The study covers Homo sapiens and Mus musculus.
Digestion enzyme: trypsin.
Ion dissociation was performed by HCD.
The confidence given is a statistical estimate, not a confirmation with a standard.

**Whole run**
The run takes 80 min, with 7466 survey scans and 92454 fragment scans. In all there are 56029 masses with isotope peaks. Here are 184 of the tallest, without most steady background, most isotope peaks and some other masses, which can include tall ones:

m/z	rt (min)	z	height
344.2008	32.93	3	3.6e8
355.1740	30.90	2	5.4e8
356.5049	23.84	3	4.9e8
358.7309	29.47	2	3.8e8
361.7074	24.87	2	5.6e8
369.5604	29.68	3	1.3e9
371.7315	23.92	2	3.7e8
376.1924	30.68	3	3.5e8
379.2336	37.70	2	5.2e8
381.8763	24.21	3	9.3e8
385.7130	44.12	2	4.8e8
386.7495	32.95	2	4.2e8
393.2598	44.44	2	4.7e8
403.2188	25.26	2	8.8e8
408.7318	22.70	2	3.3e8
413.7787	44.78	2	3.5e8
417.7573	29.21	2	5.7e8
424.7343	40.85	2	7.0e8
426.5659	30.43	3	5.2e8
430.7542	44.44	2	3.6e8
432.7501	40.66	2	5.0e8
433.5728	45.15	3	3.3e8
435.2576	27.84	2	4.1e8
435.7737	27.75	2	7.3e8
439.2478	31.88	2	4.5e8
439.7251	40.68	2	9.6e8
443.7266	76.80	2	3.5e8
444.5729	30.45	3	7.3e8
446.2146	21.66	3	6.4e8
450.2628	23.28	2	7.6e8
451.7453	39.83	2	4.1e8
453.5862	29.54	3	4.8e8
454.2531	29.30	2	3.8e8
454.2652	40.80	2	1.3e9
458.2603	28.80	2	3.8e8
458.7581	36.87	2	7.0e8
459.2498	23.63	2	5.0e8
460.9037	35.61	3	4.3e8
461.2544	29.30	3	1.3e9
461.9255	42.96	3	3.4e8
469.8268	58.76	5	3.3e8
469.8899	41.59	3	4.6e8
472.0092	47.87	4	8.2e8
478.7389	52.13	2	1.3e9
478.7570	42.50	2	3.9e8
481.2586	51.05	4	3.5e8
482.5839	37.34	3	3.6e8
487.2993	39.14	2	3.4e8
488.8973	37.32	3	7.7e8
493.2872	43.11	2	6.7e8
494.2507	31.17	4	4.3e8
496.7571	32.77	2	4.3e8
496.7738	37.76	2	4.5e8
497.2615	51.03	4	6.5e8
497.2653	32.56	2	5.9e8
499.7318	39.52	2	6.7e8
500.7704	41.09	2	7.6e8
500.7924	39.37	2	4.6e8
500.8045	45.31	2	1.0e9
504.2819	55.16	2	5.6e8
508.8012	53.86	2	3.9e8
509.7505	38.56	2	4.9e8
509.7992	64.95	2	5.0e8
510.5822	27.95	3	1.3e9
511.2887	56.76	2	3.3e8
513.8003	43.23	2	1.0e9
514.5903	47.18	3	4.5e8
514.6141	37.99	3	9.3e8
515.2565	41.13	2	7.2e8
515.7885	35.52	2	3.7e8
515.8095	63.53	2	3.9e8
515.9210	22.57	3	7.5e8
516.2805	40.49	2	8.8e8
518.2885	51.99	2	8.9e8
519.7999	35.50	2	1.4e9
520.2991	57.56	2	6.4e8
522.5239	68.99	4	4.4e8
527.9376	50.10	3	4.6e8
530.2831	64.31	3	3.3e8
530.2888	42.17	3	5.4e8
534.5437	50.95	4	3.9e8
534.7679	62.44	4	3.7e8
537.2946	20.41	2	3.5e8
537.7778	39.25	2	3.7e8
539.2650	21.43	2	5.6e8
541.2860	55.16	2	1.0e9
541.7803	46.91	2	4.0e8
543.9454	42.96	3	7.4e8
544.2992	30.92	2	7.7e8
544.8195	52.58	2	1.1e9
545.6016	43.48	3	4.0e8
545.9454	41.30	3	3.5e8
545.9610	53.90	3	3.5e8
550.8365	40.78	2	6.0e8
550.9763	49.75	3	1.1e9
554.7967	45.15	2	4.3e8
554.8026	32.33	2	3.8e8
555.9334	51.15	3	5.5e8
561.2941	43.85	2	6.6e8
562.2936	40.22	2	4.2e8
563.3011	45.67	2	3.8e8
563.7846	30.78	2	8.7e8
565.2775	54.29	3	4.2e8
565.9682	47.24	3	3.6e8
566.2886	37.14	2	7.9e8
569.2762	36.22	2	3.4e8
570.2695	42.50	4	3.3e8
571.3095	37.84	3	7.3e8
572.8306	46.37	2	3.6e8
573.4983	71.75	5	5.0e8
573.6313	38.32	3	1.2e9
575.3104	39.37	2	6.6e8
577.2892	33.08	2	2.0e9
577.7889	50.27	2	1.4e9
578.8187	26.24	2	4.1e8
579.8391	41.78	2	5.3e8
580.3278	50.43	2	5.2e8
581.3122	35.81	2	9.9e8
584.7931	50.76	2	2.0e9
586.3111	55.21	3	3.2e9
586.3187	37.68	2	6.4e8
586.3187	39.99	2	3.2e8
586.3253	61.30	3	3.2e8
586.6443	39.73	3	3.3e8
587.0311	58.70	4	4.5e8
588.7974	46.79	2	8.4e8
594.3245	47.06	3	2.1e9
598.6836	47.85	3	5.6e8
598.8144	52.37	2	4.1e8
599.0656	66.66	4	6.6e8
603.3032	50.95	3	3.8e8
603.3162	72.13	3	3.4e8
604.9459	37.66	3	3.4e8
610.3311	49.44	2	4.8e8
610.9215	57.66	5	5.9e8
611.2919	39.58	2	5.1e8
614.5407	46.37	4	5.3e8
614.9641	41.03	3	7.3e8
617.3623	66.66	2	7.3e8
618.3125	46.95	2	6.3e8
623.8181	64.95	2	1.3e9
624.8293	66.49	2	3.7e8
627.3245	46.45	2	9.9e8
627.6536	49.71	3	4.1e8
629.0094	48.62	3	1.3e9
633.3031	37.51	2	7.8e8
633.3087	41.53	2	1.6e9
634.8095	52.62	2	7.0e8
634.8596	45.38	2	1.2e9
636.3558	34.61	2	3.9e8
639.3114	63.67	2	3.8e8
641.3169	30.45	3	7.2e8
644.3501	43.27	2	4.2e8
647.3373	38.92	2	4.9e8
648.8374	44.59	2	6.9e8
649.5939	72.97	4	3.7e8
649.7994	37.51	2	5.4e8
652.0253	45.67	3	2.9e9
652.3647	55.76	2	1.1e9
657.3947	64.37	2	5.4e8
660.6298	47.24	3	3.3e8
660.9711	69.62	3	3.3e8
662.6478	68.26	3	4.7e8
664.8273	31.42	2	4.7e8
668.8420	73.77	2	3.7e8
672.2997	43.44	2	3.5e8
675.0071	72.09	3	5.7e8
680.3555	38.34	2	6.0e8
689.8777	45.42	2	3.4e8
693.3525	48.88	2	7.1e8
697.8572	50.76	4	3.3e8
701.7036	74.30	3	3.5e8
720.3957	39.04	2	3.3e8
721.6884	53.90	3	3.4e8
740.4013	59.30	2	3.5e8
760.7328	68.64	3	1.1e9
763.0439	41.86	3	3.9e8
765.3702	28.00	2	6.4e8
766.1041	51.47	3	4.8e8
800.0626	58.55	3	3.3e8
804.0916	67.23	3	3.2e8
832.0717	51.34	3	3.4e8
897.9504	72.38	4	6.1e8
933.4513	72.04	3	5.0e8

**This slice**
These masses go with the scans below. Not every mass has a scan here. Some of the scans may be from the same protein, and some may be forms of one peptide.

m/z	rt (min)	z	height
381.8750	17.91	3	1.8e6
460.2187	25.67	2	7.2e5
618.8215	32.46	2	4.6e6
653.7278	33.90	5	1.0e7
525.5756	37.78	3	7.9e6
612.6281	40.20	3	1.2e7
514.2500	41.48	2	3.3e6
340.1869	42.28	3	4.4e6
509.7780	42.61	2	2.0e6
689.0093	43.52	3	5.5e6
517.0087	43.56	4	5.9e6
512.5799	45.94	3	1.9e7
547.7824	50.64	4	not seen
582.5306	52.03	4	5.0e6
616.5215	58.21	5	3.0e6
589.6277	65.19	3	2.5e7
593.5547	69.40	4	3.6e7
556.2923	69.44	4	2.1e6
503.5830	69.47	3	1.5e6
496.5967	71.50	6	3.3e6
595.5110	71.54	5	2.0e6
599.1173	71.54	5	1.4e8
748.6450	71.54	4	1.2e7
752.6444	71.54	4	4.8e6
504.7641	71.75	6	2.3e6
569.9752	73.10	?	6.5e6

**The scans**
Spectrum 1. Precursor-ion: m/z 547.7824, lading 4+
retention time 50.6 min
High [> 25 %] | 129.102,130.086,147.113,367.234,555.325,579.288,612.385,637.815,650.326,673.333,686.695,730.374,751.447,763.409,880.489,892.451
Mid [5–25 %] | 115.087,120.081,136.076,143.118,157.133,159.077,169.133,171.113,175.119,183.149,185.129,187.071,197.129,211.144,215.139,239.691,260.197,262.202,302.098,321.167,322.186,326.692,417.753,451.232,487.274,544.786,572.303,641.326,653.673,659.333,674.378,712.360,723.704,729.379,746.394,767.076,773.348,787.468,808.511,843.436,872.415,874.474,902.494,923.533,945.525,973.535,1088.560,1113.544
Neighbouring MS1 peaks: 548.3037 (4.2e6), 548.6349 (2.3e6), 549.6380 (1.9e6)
Putative peptide: KAEATASALADADADLEERLK
Posterior probability: 0.99
Ion assignments: 129.102: y1-H2O, 130.086: y1-NH3, 147.113: y1, 260.197: y2, 302.098: int(DAD), 321.167: b7-H2O^2, 487.274: y8^2, 544.786: y9^2, 572.303: b6, 637.815: y11^2, 641.326: b7-H2O, 659.333: b7, 673.333: y12^2, 674.378: y5, 712.360: b8-H2O, 730.374: b8, 787.468: y6, 902.494: y7, 973.535: y8, 1088.560: y9
Probably mixed in: RVVAEPVELAQEFR (3+, m/z 548.30): 175.119: y1, 322.186: y2, 451.232: y3, 555.325: b5, 579.288: y4, 650.326: y5, 751.447: b7, 763.409: y6, 880.489: b8, 892.451: y7

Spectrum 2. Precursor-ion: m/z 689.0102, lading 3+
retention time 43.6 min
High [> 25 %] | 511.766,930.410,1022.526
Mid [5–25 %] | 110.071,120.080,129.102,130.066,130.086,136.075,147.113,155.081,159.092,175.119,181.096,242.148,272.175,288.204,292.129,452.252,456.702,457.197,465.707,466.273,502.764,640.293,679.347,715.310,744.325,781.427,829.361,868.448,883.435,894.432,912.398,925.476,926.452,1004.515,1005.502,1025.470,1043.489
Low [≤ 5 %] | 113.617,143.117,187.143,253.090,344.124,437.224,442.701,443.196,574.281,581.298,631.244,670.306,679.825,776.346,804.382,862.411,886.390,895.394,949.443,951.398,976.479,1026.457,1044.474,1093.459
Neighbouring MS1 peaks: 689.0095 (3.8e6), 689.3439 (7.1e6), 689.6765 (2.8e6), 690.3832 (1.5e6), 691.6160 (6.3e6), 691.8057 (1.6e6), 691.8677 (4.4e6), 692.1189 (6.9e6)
Putative peptide: WLHDYNTLPGSSIDRYK
Posterior probability: 0.99
Ion assignments: 110.071: immonium H, 129.102: y1-H2O, 130.086: y1-NH3, 136.075: immonium Y, 147.113: y1, 155.081: int(PG), 159.092: immonium W, 253.090: int(HD), 272.175: a2, 437.224: b3, 456.702: b7-H2O^2, 457.197: b7-NH3^2, 465.707: b7^2, 466.273: y3, 502.764: y9-H2O^2, 511.766: y9^2, 581.298: y4, 715.310: b5, 781.427: y6, 829.361: b6, 868.448: y7, 883.435: y15^2, 912.398: b7-H2O, 925.476: y8, 930.410: b7, 1004.515: y9-H2O, 1005.502: y9-NH3, 1022.526: y9, 1025.470: b8-H2O, 1026.457: b8-NH3, 1043.489: b8

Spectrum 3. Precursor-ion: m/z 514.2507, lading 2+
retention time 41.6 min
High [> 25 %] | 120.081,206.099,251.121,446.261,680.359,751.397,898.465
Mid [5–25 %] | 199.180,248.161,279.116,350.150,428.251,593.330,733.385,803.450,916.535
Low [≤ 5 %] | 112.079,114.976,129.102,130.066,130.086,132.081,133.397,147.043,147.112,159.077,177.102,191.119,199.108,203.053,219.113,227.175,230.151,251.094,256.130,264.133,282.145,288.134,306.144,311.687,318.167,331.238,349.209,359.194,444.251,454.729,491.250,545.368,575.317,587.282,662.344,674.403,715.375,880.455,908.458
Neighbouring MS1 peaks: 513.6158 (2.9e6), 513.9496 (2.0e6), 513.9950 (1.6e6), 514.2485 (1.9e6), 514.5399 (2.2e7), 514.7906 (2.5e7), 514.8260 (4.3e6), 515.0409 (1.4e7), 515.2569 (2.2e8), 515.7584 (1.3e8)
Putative peptide: none found

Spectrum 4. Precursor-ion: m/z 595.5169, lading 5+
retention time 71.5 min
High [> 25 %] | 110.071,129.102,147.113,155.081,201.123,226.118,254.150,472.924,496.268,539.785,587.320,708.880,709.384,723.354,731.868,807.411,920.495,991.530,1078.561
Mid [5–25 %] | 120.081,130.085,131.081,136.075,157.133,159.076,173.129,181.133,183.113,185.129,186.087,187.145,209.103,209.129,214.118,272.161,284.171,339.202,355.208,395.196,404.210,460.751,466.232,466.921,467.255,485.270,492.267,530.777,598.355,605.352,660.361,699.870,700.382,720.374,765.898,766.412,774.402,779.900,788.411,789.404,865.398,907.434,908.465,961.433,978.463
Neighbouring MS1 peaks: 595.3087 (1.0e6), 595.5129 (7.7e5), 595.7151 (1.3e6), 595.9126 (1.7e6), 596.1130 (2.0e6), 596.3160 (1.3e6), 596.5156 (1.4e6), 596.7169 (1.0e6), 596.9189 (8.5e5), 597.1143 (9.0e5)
Putative peptide: no confident match

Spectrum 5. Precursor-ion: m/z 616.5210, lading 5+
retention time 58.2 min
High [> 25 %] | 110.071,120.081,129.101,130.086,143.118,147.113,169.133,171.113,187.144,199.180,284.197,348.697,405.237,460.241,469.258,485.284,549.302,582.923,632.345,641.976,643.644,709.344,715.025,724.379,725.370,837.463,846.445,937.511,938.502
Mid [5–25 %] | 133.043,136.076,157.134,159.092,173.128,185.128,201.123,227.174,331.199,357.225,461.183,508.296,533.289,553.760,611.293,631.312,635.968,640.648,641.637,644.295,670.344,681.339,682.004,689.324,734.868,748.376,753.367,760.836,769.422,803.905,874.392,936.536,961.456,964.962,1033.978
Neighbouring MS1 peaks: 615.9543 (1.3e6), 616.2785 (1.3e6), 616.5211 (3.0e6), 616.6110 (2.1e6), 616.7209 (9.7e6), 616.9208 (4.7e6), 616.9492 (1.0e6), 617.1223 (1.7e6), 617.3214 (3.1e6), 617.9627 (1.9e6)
Putative peptide: LLSHC[Carbamidomethyl]LLVTLAS[Formyl]HHPADFTPAVHASLDK
Posterior probability: 0.35
Ion assignments: 110.071: immonium H, 120.081: immonium F, 129.101: y1-H2O, 130.086: y1-NH3, 133.043: immonium C(cam), 147.113: y1, 199.180: a2, 227.174: b2, 469.258: y9^2, 533.289: y5, 611.293: b5, 643.644: y18^3, 670.344: y6, 681.339: y19^3, 715.025: y20^3, 724.379: b6, 734.868: y14^2, 769.422: y7, 837.463: b7, 936.536: b8, 937.511: y9, 964.962: y18^2

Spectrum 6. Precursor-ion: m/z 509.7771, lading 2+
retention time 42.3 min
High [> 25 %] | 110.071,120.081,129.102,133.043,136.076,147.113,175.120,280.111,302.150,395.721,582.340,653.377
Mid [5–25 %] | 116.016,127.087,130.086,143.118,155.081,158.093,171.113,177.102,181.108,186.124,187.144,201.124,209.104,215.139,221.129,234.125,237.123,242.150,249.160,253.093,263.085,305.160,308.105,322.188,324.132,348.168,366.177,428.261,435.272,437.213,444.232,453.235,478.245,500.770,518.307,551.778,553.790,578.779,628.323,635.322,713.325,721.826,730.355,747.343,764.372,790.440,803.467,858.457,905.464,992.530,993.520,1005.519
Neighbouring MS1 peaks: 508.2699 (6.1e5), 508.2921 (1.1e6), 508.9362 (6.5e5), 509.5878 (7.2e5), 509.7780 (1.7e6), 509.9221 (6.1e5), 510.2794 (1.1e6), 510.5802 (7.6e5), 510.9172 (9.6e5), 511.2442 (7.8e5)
Putative peptide: LDHAFLFR
Posterior probability: 0.99
Ion assignments: 110.071: immonium H, 120.081: immonium F, 158.093: y1-NH3, 175.120: y1, 181.108: int(HA-CO), 201.124: a2, 209.104: int(HA), 253.093: int(DH), 305.160: y2-NH3, 322.188: y2, 324.132: int(DHA), 348.168: b3-H2O, 366.177: b3, 395.721: y6^2, 435.272: y3, 437.213: b4, 444.232: y7-H2O^2, 453.235: y7^2, 500.770: p-H2O^2, 582.340: y4, 653.377: y5, 790.440: y6, 905.464: y7

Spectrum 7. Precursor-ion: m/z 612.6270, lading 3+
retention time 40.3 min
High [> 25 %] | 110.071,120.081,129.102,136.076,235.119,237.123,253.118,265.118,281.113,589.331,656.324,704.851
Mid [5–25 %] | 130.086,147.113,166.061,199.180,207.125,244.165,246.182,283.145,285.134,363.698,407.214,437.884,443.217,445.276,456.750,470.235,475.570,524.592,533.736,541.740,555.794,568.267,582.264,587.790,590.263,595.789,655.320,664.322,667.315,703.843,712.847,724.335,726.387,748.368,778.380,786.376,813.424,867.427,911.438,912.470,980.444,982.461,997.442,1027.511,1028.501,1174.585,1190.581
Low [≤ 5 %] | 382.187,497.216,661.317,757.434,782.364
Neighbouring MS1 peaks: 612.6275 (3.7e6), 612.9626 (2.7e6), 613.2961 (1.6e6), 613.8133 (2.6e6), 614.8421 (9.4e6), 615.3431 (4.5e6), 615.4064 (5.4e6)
Putative peptide: TYFPH[Oxidation]FDVSHGSAQVK
Posterior probability: 0.40
Lower-ranked matches: TYFP[Oxidation]HFDVSHGSAQVK (0.30)
Same sequence; the site is what is uncertain.
Ion assignments (best match): 110.071: immonium H, 120.081: immonium F, 129.102: y1-H2O, 130.086: y1-NH3, 136.076: immonium Y, 147.113: y1, 237.123: a2, 246.182: y2, 265.118: b2, 363.698: y7^2, 407.214: y8^2, 445.276: y4, 456.750: y9^2, 475.570: y13^3, 524.592: y14^3, 587.790: y11^2, 589.331: y6, 655.320: y12-H2O^2, 664.322: y12^2, 703.843: y13-H2O^2, 712.847: y13^2, 726.387: y7, 786.376: y14^2, 813.424: y8, 1027.511: y10, 1174.585: y11

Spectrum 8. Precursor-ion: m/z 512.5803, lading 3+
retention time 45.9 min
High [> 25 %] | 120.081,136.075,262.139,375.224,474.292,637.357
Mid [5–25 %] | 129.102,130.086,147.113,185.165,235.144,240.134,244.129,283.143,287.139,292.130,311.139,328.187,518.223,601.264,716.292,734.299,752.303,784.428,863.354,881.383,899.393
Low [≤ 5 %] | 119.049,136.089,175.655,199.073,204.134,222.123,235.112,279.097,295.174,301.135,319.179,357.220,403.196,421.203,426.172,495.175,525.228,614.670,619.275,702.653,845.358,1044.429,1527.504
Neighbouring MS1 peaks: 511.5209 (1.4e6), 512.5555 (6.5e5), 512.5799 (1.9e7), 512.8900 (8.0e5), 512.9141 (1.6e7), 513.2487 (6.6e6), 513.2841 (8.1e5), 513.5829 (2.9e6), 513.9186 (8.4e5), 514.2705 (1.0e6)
Putative peptide: EKYDTDFYVLDK
Posterior probability: 0.99
Ion assignments: 120.081: immonium F, 129.102: y1-H2O, 130.086: y1-NH3, 136.075: immonium Y, 147.113: y1, 240.134: b2-H2O, 244.129: y2-H2O, 262.139: y2, 279.097: int(YD), 283.143: int(FY-CO), 311.139: int(FY), 319.179: y5^2, 328.187: int(VLD), 375.224: y3, 403.196: b3-H2O, 421.203: b3, 474.292: y4, 495.175: int(YDTD), 518.223: b4-H2O, 619.275: b5-H2O, 637.357: y5, 734.299: b6-H2O, 752.303: b6, 784.428: y6, 881.383: b7-H2O, 899.393: b7, 1044.429: b8-H2O

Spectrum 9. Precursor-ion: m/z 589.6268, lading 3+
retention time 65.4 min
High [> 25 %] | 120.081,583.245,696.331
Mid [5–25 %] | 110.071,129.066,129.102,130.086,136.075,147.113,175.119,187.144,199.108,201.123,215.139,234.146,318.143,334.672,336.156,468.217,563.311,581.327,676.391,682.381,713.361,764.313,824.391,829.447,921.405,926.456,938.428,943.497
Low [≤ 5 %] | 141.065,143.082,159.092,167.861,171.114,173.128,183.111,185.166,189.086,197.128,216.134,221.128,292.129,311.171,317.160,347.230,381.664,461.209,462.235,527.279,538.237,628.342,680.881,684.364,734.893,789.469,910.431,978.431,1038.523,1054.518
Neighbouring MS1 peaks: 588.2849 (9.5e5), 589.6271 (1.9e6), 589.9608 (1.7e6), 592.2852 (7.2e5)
Putative peptide: [Gln->pyro-Glu]-QREADIQNFTSFISK
Posterior probability: 0.99
Ion assignments: 120.081: immonium F, 129.102: y1-H2O, 130.086: y1-NH3, 147.113: y1, 173.128: int(IS-CO), 189.086: int(TS), 201.123: int(IS), 216.134: y2-H2O, 234.146: y2, 292.129: b5^2, 318.143: int(FTS-H2O), 336.156: int(FTS), 347.230: y3, 461.209: b8-NH3^2, 468.217: b4, 527.279: y9-H2O^2, 563.311: y5-H2O, 581.327: y5, 583.245: b5, 682.381: y6, 696.331: b6, 824.391: b7, 829.447: y7, 921.405: b8-NH3, 926.456: y8-NH3, 938.428: b8, 943.497: y8, 1054.518: y9-NH3

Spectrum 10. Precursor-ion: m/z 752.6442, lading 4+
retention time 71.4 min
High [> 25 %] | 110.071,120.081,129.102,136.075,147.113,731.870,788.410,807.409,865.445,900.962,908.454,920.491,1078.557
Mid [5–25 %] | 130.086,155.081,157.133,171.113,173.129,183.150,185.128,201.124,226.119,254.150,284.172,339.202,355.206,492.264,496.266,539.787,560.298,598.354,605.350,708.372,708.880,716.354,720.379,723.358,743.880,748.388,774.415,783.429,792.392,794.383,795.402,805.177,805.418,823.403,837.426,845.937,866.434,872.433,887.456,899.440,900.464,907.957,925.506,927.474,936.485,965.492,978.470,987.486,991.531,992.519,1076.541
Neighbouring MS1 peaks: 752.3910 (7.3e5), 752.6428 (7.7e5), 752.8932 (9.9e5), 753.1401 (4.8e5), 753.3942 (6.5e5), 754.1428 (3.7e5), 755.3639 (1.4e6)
Putative peptide: not identified

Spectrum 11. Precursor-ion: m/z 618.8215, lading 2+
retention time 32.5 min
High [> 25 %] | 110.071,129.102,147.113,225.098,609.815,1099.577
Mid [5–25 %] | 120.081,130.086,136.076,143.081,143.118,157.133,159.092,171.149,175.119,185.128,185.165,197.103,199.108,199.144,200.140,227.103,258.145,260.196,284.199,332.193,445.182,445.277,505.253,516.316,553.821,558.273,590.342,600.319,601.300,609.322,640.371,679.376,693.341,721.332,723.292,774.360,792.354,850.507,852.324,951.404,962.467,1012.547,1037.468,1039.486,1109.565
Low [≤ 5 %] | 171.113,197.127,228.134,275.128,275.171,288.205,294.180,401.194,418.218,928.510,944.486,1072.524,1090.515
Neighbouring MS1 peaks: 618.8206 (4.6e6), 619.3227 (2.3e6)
Putative peptide: HSGYLYALGQK
Posterior probability: 0.99
Ion assignments: 110.071: immonium H, 129.102: y1-H2O, 130.086: y1-NH3, 136.076: immonium Y, 143.118: int(LG-CO), 147.113: y1, 157.133: int(AL-CO), 171.113: int(LG), 185.128: int(AL), 197.103: a2, 225.098: b2, 258.145: y2-NH3, 275.171: y2, 332.193: y3, 445.182: b4, 445.277: y4, 516.316: y5, 558.273: b5, 609.815: p-H2O^2, 679.376: y6, 721.332: b6, 774.360: b7-H2O, 962.467: b9, 1012.547: y9, 1072.524: b10-H2O, 1099.577: y10

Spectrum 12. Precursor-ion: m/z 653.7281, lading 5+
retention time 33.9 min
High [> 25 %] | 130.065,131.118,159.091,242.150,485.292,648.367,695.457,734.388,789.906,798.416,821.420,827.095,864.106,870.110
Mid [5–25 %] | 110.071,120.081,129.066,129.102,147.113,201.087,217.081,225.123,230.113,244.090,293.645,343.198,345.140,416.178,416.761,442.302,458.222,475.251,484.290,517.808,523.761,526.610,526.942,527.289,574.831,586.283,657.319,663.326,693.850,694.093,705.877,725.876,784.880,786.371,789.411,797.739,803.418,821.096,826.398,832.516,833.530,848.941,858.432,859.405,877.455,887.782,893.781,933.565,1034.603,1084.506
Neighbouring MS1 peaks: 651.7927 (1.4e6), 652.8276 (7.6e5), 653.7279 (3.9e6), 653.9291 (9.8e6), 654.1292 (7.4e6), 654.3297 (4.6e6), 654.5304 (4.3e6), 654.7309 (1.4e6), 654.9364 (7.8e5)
Putative peptide: LQTDQAEASRPQWGTQGDFNTTHPRPVVK
Posterior probability: 0.99
Ion assignments: 110.071: immonium H, 120.081: immonium F, 129.102: y1-H2O, 147.113: y1, 159.091: immonium W, 201.087: int(AE), 217.081: int(TD), 225.123: b2-NH3, 230.113: int(QT), 242.150: b2, 244.090: int(DQ), 343.198: b3, 345.140: int(QTD), 416.178: int(TDQA), 416.761: y7^2, 442.302: y4, 458.222: b4, 517.808: y9^2, 574.831: y10^2, 586.283: b5, 648.367: y11^2, 657.319: b6, 663.326: b12^2, 695.457: y6, 705.877: y12^2, 725.876: y13-NH3^2, 734.388: y13^2, 784.880: b14^2, 786.371: b7, 789.411: y14-H2O^2, 789.906: y14-NH3^2, 798.416: y14^2, 803.418: y21^3, 826.398: b15-H2O^2, 827.095: y22^3, 832.516: y7, 848.941: y15^2, 870.110: y23^3, 877.455: y16^2, 893.781: y24^3, 933.565: y8, 1034.603: y9

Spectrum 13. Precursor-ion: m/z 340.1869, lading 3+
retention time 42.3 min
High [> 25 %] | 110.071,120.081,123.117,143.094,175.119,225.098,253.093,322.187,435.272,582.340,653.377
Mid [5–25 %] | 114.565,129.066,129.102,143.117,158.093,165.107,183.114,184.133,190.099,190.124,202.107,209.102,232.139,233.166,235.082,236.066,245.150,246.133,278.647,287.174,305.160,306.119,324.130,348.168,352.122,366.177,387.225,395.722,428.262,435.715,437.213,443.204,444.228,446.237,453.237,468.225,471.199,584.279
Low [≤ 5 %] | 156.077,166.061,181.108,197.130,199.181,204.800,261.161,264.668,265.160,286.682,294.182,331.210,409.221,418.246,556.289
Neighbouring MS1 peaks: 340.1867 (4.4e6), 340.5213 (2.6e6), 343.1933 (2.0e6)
Same neutral mass as scan 6, in a different charge state and at about the same time. Recurring here: that scan's b4, y1, y2, y3, y4, y5, y6^2 and y7^2.
Putative peptide: LDHAFLFR
Posterior probability: 0.99
Ion assignments: 110.071: immonium H, 120.081: immonium F, 158.093: y1-NH3, 175.119: y1, 181.108: int(HA-CO), 209.102: int(HA), 225.098: int(DH-CO), 233.166: int(FL-CO), 253.093: int(DH), 261.161: int(FL), 305.160: y2-NH3, 322.187: y2, 324.130: int(DHA), 348.168: b3-H2O, 366.177: b3, 395.722: y6^2, 409.221: a4, 418.246: y3-NH3, 435.272: y3, 437.213: b4, 444.228: y7-H2O^2, 453.237: y7^2, 471.199: int(DHAF), 556.289: a5, 582.340: y4, 584.279: b5, 653.377: y5

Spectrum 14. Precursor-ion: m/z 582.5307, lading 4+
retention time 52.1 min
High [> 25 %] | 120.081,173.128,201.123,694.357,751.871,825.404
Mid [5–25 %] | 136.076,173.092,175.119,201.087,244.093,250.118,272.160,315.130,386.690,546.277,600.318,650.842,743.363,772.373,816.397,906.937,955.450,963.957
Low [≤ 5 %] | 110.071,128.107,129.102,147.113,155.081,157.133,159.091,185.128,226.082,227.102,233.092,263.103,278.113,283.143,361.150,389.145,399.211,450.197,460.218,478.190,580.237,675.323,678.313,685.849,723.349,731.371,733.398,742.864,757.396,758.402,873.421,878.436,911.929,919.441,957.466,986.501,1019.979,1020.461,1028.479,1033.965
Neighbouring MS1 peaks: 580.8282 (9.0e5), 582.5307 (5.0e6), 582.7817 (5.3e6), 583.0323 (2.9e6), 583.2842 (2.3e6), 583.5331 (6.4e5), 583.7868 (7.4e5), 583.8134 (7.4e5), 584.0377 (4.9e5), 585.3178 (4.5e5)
Putative peptide: SLAENYFDSTGRLTPEFSHR
Posterior probability: 0.99
Ion assignments: 110.071: immonium H, 120.081: immonium F, 136.076: immonium Y, 157.133: int(LA-CO), 173.092: int(AE-CO), 173.128: a2, 175.119: y1, 185.128: int(LA), 201.087: int(AE), 201.123: b2, 226.082: int(EN-H2O), 227.102: int(PE), 244.093: int(EN), 250.118: int(NY-CO), 263.103: int(FD), 272.160: b3, 278.113: int(NY), 315.130: int(AEN), 386.690: y6^2, 399.211: y3, 478.190: int(AENY), 546.277: y4, 600.318: y10^2, 650.842: y11^2, 675.323: y5, 678.313: b6, 685.849: y12-NH3^2, 694.357: y12^2, 742.864: y13-H2O^2, 743.363: y13-NH3^2, 751.871: y13^2, 772.373: y6, 816.397: y14-H2O^2, 825.404: y14^2, 873.421: y7, 906.937: y15^2, 955.450: y16-NH3^2, 963.957: y16^2, 986.501: y8, 1028.479: y17^2

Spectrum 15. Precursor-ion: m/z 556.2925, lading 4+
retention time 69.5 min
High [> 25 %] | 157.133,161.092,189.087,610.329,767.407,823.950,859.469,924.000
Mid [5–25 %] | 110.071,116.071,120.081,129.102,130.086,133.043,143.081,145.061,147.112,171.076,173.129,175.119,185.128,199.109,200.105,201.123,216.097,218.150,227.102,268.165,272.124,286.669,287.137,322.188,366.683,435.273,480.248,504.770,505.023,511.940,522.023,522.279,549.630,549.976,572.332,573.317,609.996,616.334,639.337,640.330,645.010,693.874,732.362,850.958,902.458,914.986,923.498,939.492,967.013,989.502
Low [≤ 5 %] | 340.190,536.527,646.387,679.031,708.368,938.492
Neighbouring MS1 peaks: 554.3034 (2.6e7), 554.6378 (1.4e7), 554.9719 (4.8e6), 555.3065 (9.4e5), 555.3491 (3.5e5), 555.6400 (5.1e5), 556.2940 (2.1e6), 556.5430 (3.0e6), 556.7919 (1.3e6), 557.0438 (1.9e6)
Putative peptide: TSTSQAIFRLQSGIC[Carbamidomethyl]HLFR
Posterior probability: 0.99
Ion assignments: 110.071: immonium H, 120.081: immonium F, 133.043: immonium C(cam), 145.061: int(SG), 157.133: int(AI-CO), 161.092: a2, 171.076: b2-H2O, 175.119: y1, 185.128: int(AI), 189.087: b2, 200.105: int(QA), 216.097: int(SQ), 272.124: b3-H2O, 286.669: y4^2, 287.137: int(SQA), 322.188: y2, 366.683: y5^2, 435.273: y3, 511.940: y12^3, 549.630: y13^3, 572.332: y4, 573.317: y14^3, 645.010: y16^3, 693.874: y11^2, 732.362: y5, 767.407: y12^2, 823.950: y13^2, 850.958: y14-NH3^2, 859.469: y14^2, 902.458: y7, 914.986: y15-NH3^2, 923.498: y15^2, 924.000: y15^2+i, 967.013: y16^2, 989.502: y8

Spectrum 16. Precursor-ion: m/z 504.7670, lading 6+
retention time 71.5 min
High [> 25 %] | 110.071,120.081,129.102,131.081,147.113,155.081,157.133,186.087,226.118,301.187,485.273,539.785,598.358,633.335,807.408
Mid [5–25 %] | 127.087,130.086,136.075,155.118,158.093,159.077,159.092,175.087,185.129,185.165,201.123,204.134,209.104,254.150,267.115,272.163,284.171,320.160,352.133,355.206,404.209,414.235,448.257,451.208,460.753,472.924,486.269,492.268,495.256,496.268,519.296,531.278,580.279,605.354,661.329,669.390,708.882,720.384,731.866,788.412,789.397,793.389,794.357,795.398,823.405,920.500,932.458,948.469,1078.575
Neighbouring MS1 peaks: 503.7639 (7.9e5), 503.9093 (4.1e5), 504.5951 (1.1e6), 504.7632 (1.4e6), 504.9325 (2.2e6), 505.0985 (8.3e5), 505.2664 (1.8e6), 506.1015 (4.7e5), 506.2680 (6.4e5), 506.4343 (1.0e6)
Putative peptide: VADALTLATQHLDDLPASLSALSDLHAHK
Posterior probability: 0.90
Ion assignments: 110.071: immonium H, 129.102: y1-H2O, 130.086: y1-NH3, 147.113: y1, 254.150: int(ASL-H2O), 272.163: int(ASL), 284.171: y2, 355.206: y3, 404.209: y7^2, 414.235: int(LATQ), 460.753: y8^2, 492.268: y4, 496.268: y9^2, 531.278: y10-NH3^2, 539.785: y10^2, 605.354: y5, 720.384: y6, 807.408: y7, 920.500: y8, 1078.575: y10

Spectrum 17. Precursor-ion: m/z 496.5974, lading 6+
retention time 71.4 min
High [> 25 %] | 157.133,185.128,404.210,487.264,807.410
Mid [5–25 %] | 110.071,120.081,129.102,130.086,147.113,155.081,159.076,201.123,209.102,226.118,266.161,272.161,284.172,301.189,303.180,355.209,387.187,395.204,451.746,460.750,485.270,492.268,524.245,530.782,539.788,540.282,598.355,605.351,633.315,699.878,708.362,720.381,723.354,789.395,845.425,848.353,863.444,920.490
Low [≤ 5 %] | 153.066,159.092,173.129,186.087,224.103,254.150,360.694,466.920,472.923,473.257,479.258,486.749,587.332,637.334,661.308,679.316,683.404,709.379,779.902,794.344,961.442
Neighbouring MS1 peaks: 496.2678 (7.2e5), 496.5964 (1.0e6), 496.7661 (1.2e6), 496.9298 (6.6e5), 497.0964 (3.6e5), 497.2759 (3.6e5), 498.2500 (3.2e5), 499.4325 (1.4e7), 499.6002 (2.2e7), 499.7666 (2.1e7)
Putative peptide: KVADALAN[Ammonia-loss]AAGHLDDLPGALSALSDLHAHK
Posterior probability: 0.35
Ion assignments: 110.071: immonium H, 129.102: y1-H2O, 130.086: y1-NH3, 147.113: y1, 155.081: int(PG), 157.133: int(AL-CO), 159.076: int(SA), 173.129: int(LS-CO), 185.128: int(AL), 201.123: int(LS), 209.102: int(HA), 226.118: int(PGA), 254.150: int(ALS-H2O), 266.161: y2-H2O, 272.161: int(ALS), 284.172: y2, 303.180: y5^2, 355.209: y3, 360.694: y6^2, 387.187: int(ALSD), 395.204: y7-H2O^2, 404.210: y7^2, 451.746: y8-H2O^2, 460.750: y8^2, 472.923: y14^3, 473.257: y14^3+i, 485.270: b5, 487.264: y9-H2O^2, 492.268: y4, 530.782: y10-H2O^2, 539.788: y10^2, 598.355: b6, 605.351: y5, 699.878: y14-H2O^2, 720.381: y6, 723.354: b15^2, 779.902: b16^2, 789.395: y7-H2O, 807.410: y7, 920.490: y8

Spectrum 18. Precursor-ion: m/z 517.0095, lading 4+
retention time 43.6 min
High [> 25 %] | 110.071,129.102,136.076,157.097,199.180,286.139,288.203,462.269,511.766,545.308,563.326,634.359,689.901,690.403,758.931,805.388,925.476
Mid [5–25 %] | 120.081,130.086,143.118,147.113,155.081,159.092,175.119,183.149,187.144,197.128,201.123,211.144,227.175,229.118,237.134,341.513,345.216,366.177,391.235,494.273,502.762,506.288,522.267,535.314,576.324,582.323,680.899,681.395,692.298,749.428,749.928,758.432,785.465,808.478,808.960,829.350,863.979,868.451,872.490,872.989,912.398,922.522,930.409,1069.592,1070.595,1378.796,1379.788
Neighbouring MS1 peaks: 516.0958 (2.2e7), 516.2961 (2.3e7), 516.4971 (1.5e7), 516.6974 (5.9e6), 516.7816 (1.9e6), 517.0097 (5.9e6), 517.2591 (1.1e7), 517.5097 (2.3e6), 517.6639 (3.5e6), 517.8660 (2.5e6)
Same neutral mass as scan 2, in a different charge state and at about the same time. Recurring here: scan 2's b7, y1, y7, y8 and y9^2.
Putative peptide: WLHDYNTLPGSSIDRYK
Posterior probability: 0.90
Ion assignments: 110.071: immonium H, 129.102: y1-H2O, 130.086: y1-NH3, 136.076: immonium Y, 147.113: y1, 159.092: immonium W, 341.513: y9^3, 366.177: int(LHD), 502.762: y9-H2O^2, 511.766: y9^2, 868.451: y7, 912.398: b7-H2O, 925.476: y8, 930.409: b7
Probably mixed in: KYVATLGVEVHPLVFHTNRGPIK (5+, m/z 515.90): 391.235: b3, 462.269: b4, 785.465: y7, 922.522: y8, 1069.592: y9, 1378.796: y12

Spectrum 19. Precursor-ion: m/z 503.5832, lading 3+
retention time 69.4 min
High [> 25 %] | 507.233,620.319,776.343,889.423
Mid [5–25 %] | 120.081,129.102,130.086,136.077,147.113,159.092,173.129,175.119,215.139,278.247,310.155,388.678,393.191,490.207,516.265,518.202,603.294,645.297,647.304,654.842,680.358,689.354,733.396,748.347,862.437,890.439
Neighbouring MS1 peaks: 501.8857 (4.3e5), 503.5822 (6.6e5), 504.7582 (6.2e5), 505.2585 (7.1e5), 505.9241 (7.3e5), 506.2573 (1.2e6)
Putative peptide: MDRLMEILNSMR
Posterior probability: 0.99
Ion assignments: 175.119: y1, 388.678: b6^2, 393.191: y3, 490.207: y4-NH3, 507.233: y4, 516.265: b4, 603.294: y5-NH3, 620.319: y5, 647.304: b5, 680.358: y11-H2O^2, 689.354: y11^2, 733.396: y6, 748.347: a6, 776.343: b6, 862.437: y7, 889.423: b7

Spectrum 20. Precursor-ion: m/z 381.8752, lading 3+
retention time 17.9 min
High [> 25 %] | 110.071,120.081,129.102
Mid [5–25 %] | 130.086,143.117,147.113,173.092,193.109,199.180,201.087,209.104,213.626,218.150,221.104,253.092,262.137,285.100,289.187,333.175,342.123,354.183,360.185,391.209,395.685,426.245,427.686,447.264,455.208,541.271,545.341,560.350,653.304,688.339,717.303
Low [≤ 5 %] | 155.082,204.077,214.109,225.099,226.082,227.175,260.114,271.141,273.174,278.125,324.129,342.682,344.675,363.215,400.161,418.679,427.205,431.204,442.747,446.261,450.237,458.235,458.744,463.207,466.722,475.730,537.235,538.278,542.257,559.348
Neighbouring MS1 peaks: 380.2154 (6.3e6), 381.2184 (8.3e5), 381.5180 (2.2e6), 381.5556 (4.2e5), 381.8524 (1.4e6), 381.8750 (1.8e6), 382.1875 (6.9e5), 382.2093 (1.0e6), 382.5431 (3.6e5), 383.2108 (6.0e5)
Putative peptide: QNQDILREK
Posterior probability: 0.80
Ion assignments: 129.102: y1-H2O, 130.086: y1-NH3, 147.113: y1, 225.099: b2-H2O, 226.082: b2-NH3, 273.174: y4^2, 442.747: y7-NH3^2, 545.341: y4
Probably mixed in: HM[Oxidation]GLFDHAAK (3+, m/z 381.52): 218.150: y2, 285.100: b2, 289.187: y3, 342.123: b3, 426.245: y4, 455.208: b4, 541.271: y5, 688.339: y6, 717.303: b6

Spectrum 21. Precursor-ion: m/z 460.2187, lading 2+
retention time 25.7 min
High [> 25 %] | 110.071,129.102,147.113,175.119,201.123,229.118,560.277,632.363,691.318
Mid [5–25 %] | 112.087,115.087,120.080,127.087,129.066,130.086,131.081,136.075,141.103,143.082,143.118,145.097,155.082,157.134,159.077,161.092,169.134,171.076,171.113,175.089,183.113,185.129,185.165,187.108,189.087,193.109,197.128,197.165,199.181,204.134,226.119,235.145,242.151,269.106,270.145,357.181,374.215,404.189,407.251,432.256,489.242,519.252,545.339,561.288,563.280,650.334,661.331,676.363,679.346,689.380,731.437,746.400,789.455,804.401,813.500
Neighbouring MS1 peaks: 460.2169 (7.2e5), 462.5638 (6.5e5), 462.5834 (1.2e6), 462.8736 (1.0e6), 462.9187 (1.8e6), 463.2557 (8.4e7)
Putative peptide: DLMADAQR
Posterior probability: 0.99
Ion assignments: 112.087: immonium R-NH3, 175.119: y1, 201.123: a2, 229.118: b2, 374.215: y3, 489.242: y4, 560.277: y5, 691.318: y6, 804.401: y7

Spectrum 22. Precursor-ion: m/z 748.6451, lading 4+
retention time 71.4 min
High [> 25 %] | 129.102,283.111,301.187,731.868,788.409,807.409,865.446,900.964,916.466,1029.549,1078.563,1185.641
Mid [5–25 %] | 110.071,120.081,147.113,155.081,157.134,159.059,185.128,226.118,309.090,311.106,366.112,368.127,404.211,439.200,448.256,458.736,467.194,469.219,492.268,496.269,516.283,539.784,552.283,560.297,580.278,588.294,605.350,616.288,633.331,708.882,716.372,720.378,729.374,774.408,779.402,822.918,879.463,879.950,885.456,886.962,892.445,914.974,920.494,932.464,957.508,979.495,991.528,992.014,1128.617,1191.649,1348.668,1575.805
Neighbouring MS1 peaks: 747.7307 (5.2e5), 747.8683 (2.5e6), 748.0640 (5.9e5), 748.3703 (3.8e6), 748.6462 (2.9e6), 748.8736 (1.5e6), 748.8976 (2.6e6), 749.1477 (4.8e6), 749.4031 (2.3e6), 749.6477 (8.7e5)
Putative peptide: KVADALANAAGHLDDLPGALSALSDLHAHK
Posterior probability: 0.90
Ion assignments: 110.071: immonium H, 129.102: y1-H2O, 147.113: y1, 226.118: int(PGA), 404.211: y7^2, 492.268: y4, 496.269: y9^2, 539.784: y10^2, 560.297: b12^2, 605.350: y5, 708.882: y14^2, 720.378: y6, 731.868: b15^2, 779.402: b16-H2O^2, 788.409: b16^2, 807.409: y7, 865.446: b18^2, 892.445: b19-NH3^2, 900.964: b19^2, 920.494: y8, 957.508: b20^2, 991.528: y9, 992.014: b21-H2O^2, 1078.563: y10, 1191.649: y11, 1575.805: b16
Probably mixed in: M[Oxidation]YGVLPWNAFPGK (2+, m/z 748.37): 301.187: y3, 311.106: b2, 368.127: b3, 448.256: y4, 467.194: b4, 580.278: b5, 633.331: y6, 916.466: y8, 1029.549: y9, 1128.617: y10, 1185.641: y11

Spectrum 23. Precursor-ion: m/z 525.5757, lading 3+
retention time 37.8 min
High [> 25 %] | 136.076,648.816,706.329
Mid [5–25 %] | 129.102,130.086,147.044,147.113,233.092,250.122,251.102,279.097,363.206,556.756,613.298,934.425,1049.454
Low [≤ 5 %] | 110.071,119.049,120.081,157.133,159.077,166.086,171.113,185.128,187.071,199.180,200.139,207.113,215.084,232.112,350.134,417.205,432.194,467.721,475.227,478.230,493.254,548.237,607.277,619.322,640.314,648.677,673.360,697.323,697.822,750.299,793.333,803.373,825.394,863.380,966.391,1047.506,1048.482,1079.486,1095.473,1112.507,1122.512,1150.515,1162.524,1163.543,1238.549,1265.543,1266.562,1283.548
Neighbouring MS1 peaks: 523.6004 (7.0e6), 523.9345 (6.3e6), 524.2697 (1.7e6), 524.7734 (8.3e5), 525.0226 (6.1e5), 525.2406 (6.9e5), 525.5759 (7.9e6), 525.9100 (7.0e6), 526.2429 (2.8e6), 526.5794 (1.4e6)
Putative peptide: YDAIYRGEEDLCK
Posterior probability: 0.99
Ion assignments: 129.102: y1-H2O, 130.086: y1-NH3, 136.076: immonium Y, 147.113: y1, 157.133: int(AI-CO), 159.077: int(DA-CO), 185.128: int(AI), 187.071: int(DA), 232.112: y2-H2O, 233.092: y2-NH3, 250.122: y2, 251.102: a2, 279.097: b2, 350.134: b3, 363.206: y3, 475.227: y8^2, 478.230: y4, 548.237: y9-NH3^2, 556.756: y9^2, 607.277: y5, 613.298: y10^2, 648.816: y11^2, 697.323: y12-H2O^2, 697.822: y12-NH3^2, 706.329: y12^2, 793.333: y7, 1079.486: b9-H2O, 1095.473: y9-NH3, 1112.507: y9

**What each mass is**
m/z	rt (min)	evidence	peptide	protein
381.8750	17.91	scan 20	QNQDILREK (uncertain)	Cadps2, if the peptide is right
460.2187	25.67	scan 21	DLMADAQR	Arsa
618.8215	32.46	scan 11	HSGYLYALGQK	Cadps2
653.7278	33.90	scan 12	LQTDQAEASRPQWGTQGDFNTTHPRPVVK	Cadps2
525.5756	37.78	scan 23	YDAIYRGEEDLCK	Cadps2
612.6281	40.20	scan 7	TYFPH[Oxidation]FDVSHGSAQVK (only a guess)	Hba (or a close relative), if the peptide is right
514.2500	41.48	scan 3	unassigned	-
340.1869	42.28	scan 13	LDHAFLFR	Cadps2
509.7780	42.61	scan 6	LDHAFLFR	Cadps2
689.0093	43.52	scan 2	WLHDYNTLPGSSIDRYK	Dmac2l
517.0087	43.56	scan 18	WLHDYNTLPGSSIDRYK	Dmac2l
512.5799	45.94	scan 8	EKYDTDFYVLDK	Dars1
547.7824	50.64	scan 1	KAEATASALADADADLEERLK	Chmp2a
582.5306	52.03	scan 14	SLAENYFDSTGRLTPEFSHR	Lancl1
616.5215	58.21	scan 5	LLSHC[Carbamidomethyl]LLVTLAS[Formyl]HHPADFTPAVHASLDK (only a guess)	Hba (or a close relative), if the peptide is right
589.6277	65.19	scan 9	[Gln->pyro-Glu]-QREADIQNFTSFISK	Eci1
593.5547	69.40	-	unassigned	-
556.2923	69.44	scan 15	TSTSQAIFRLQSGIC[Carbamidomethyl]HLFR	Dars1
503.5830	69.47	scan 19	MDRLMEILNSMR	Ctif
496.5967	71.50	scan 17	KVADALAN[Ammonia-loss]AAGHLDDLPGALSALSDLHAHK (only a guess)	a variant or close relative of Hba, if the peptide is right
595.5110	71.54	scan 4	unassigned	-
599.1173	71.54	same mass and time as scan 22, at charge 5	KVADALANAAGHLDDLPGALSALSDLHAHK	a variant or close relative of Hba
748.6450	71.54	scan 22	KVADALANAAGHLDDLPGALSALSDLHAHK	a variant or close relative of Hba
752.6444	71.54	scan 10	unassigned	-
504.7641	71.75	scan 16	VADALTLATQHLDDLPASLSALSDLHAHK	a variant or close relative of Hba
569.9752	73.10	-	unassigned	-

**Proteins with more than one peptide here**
- Scans 6, 11, 12, 13 and 23: 4 peptides of Calcium-dependent secretion activator 2 (Cadps2, Q8BYR5). These scans cover residues 210-222, 401-429, 494-504 and 642-649 of its 1297 residues. Scan 20 may belong here too.
- Scans 8 and 15: 2 peptides of Aspartate--tRNA ligase, cytoplasmic (Dars1, Q922B2). These scans cover residues 189-207 and 382-393 of its 501 residues.
- Scans 16 and 22: 2 peptides of Hemoglobin subunit alpha (Hba, P01942) or of its close relatives. Scans 5, 7 and 17 may belong here too.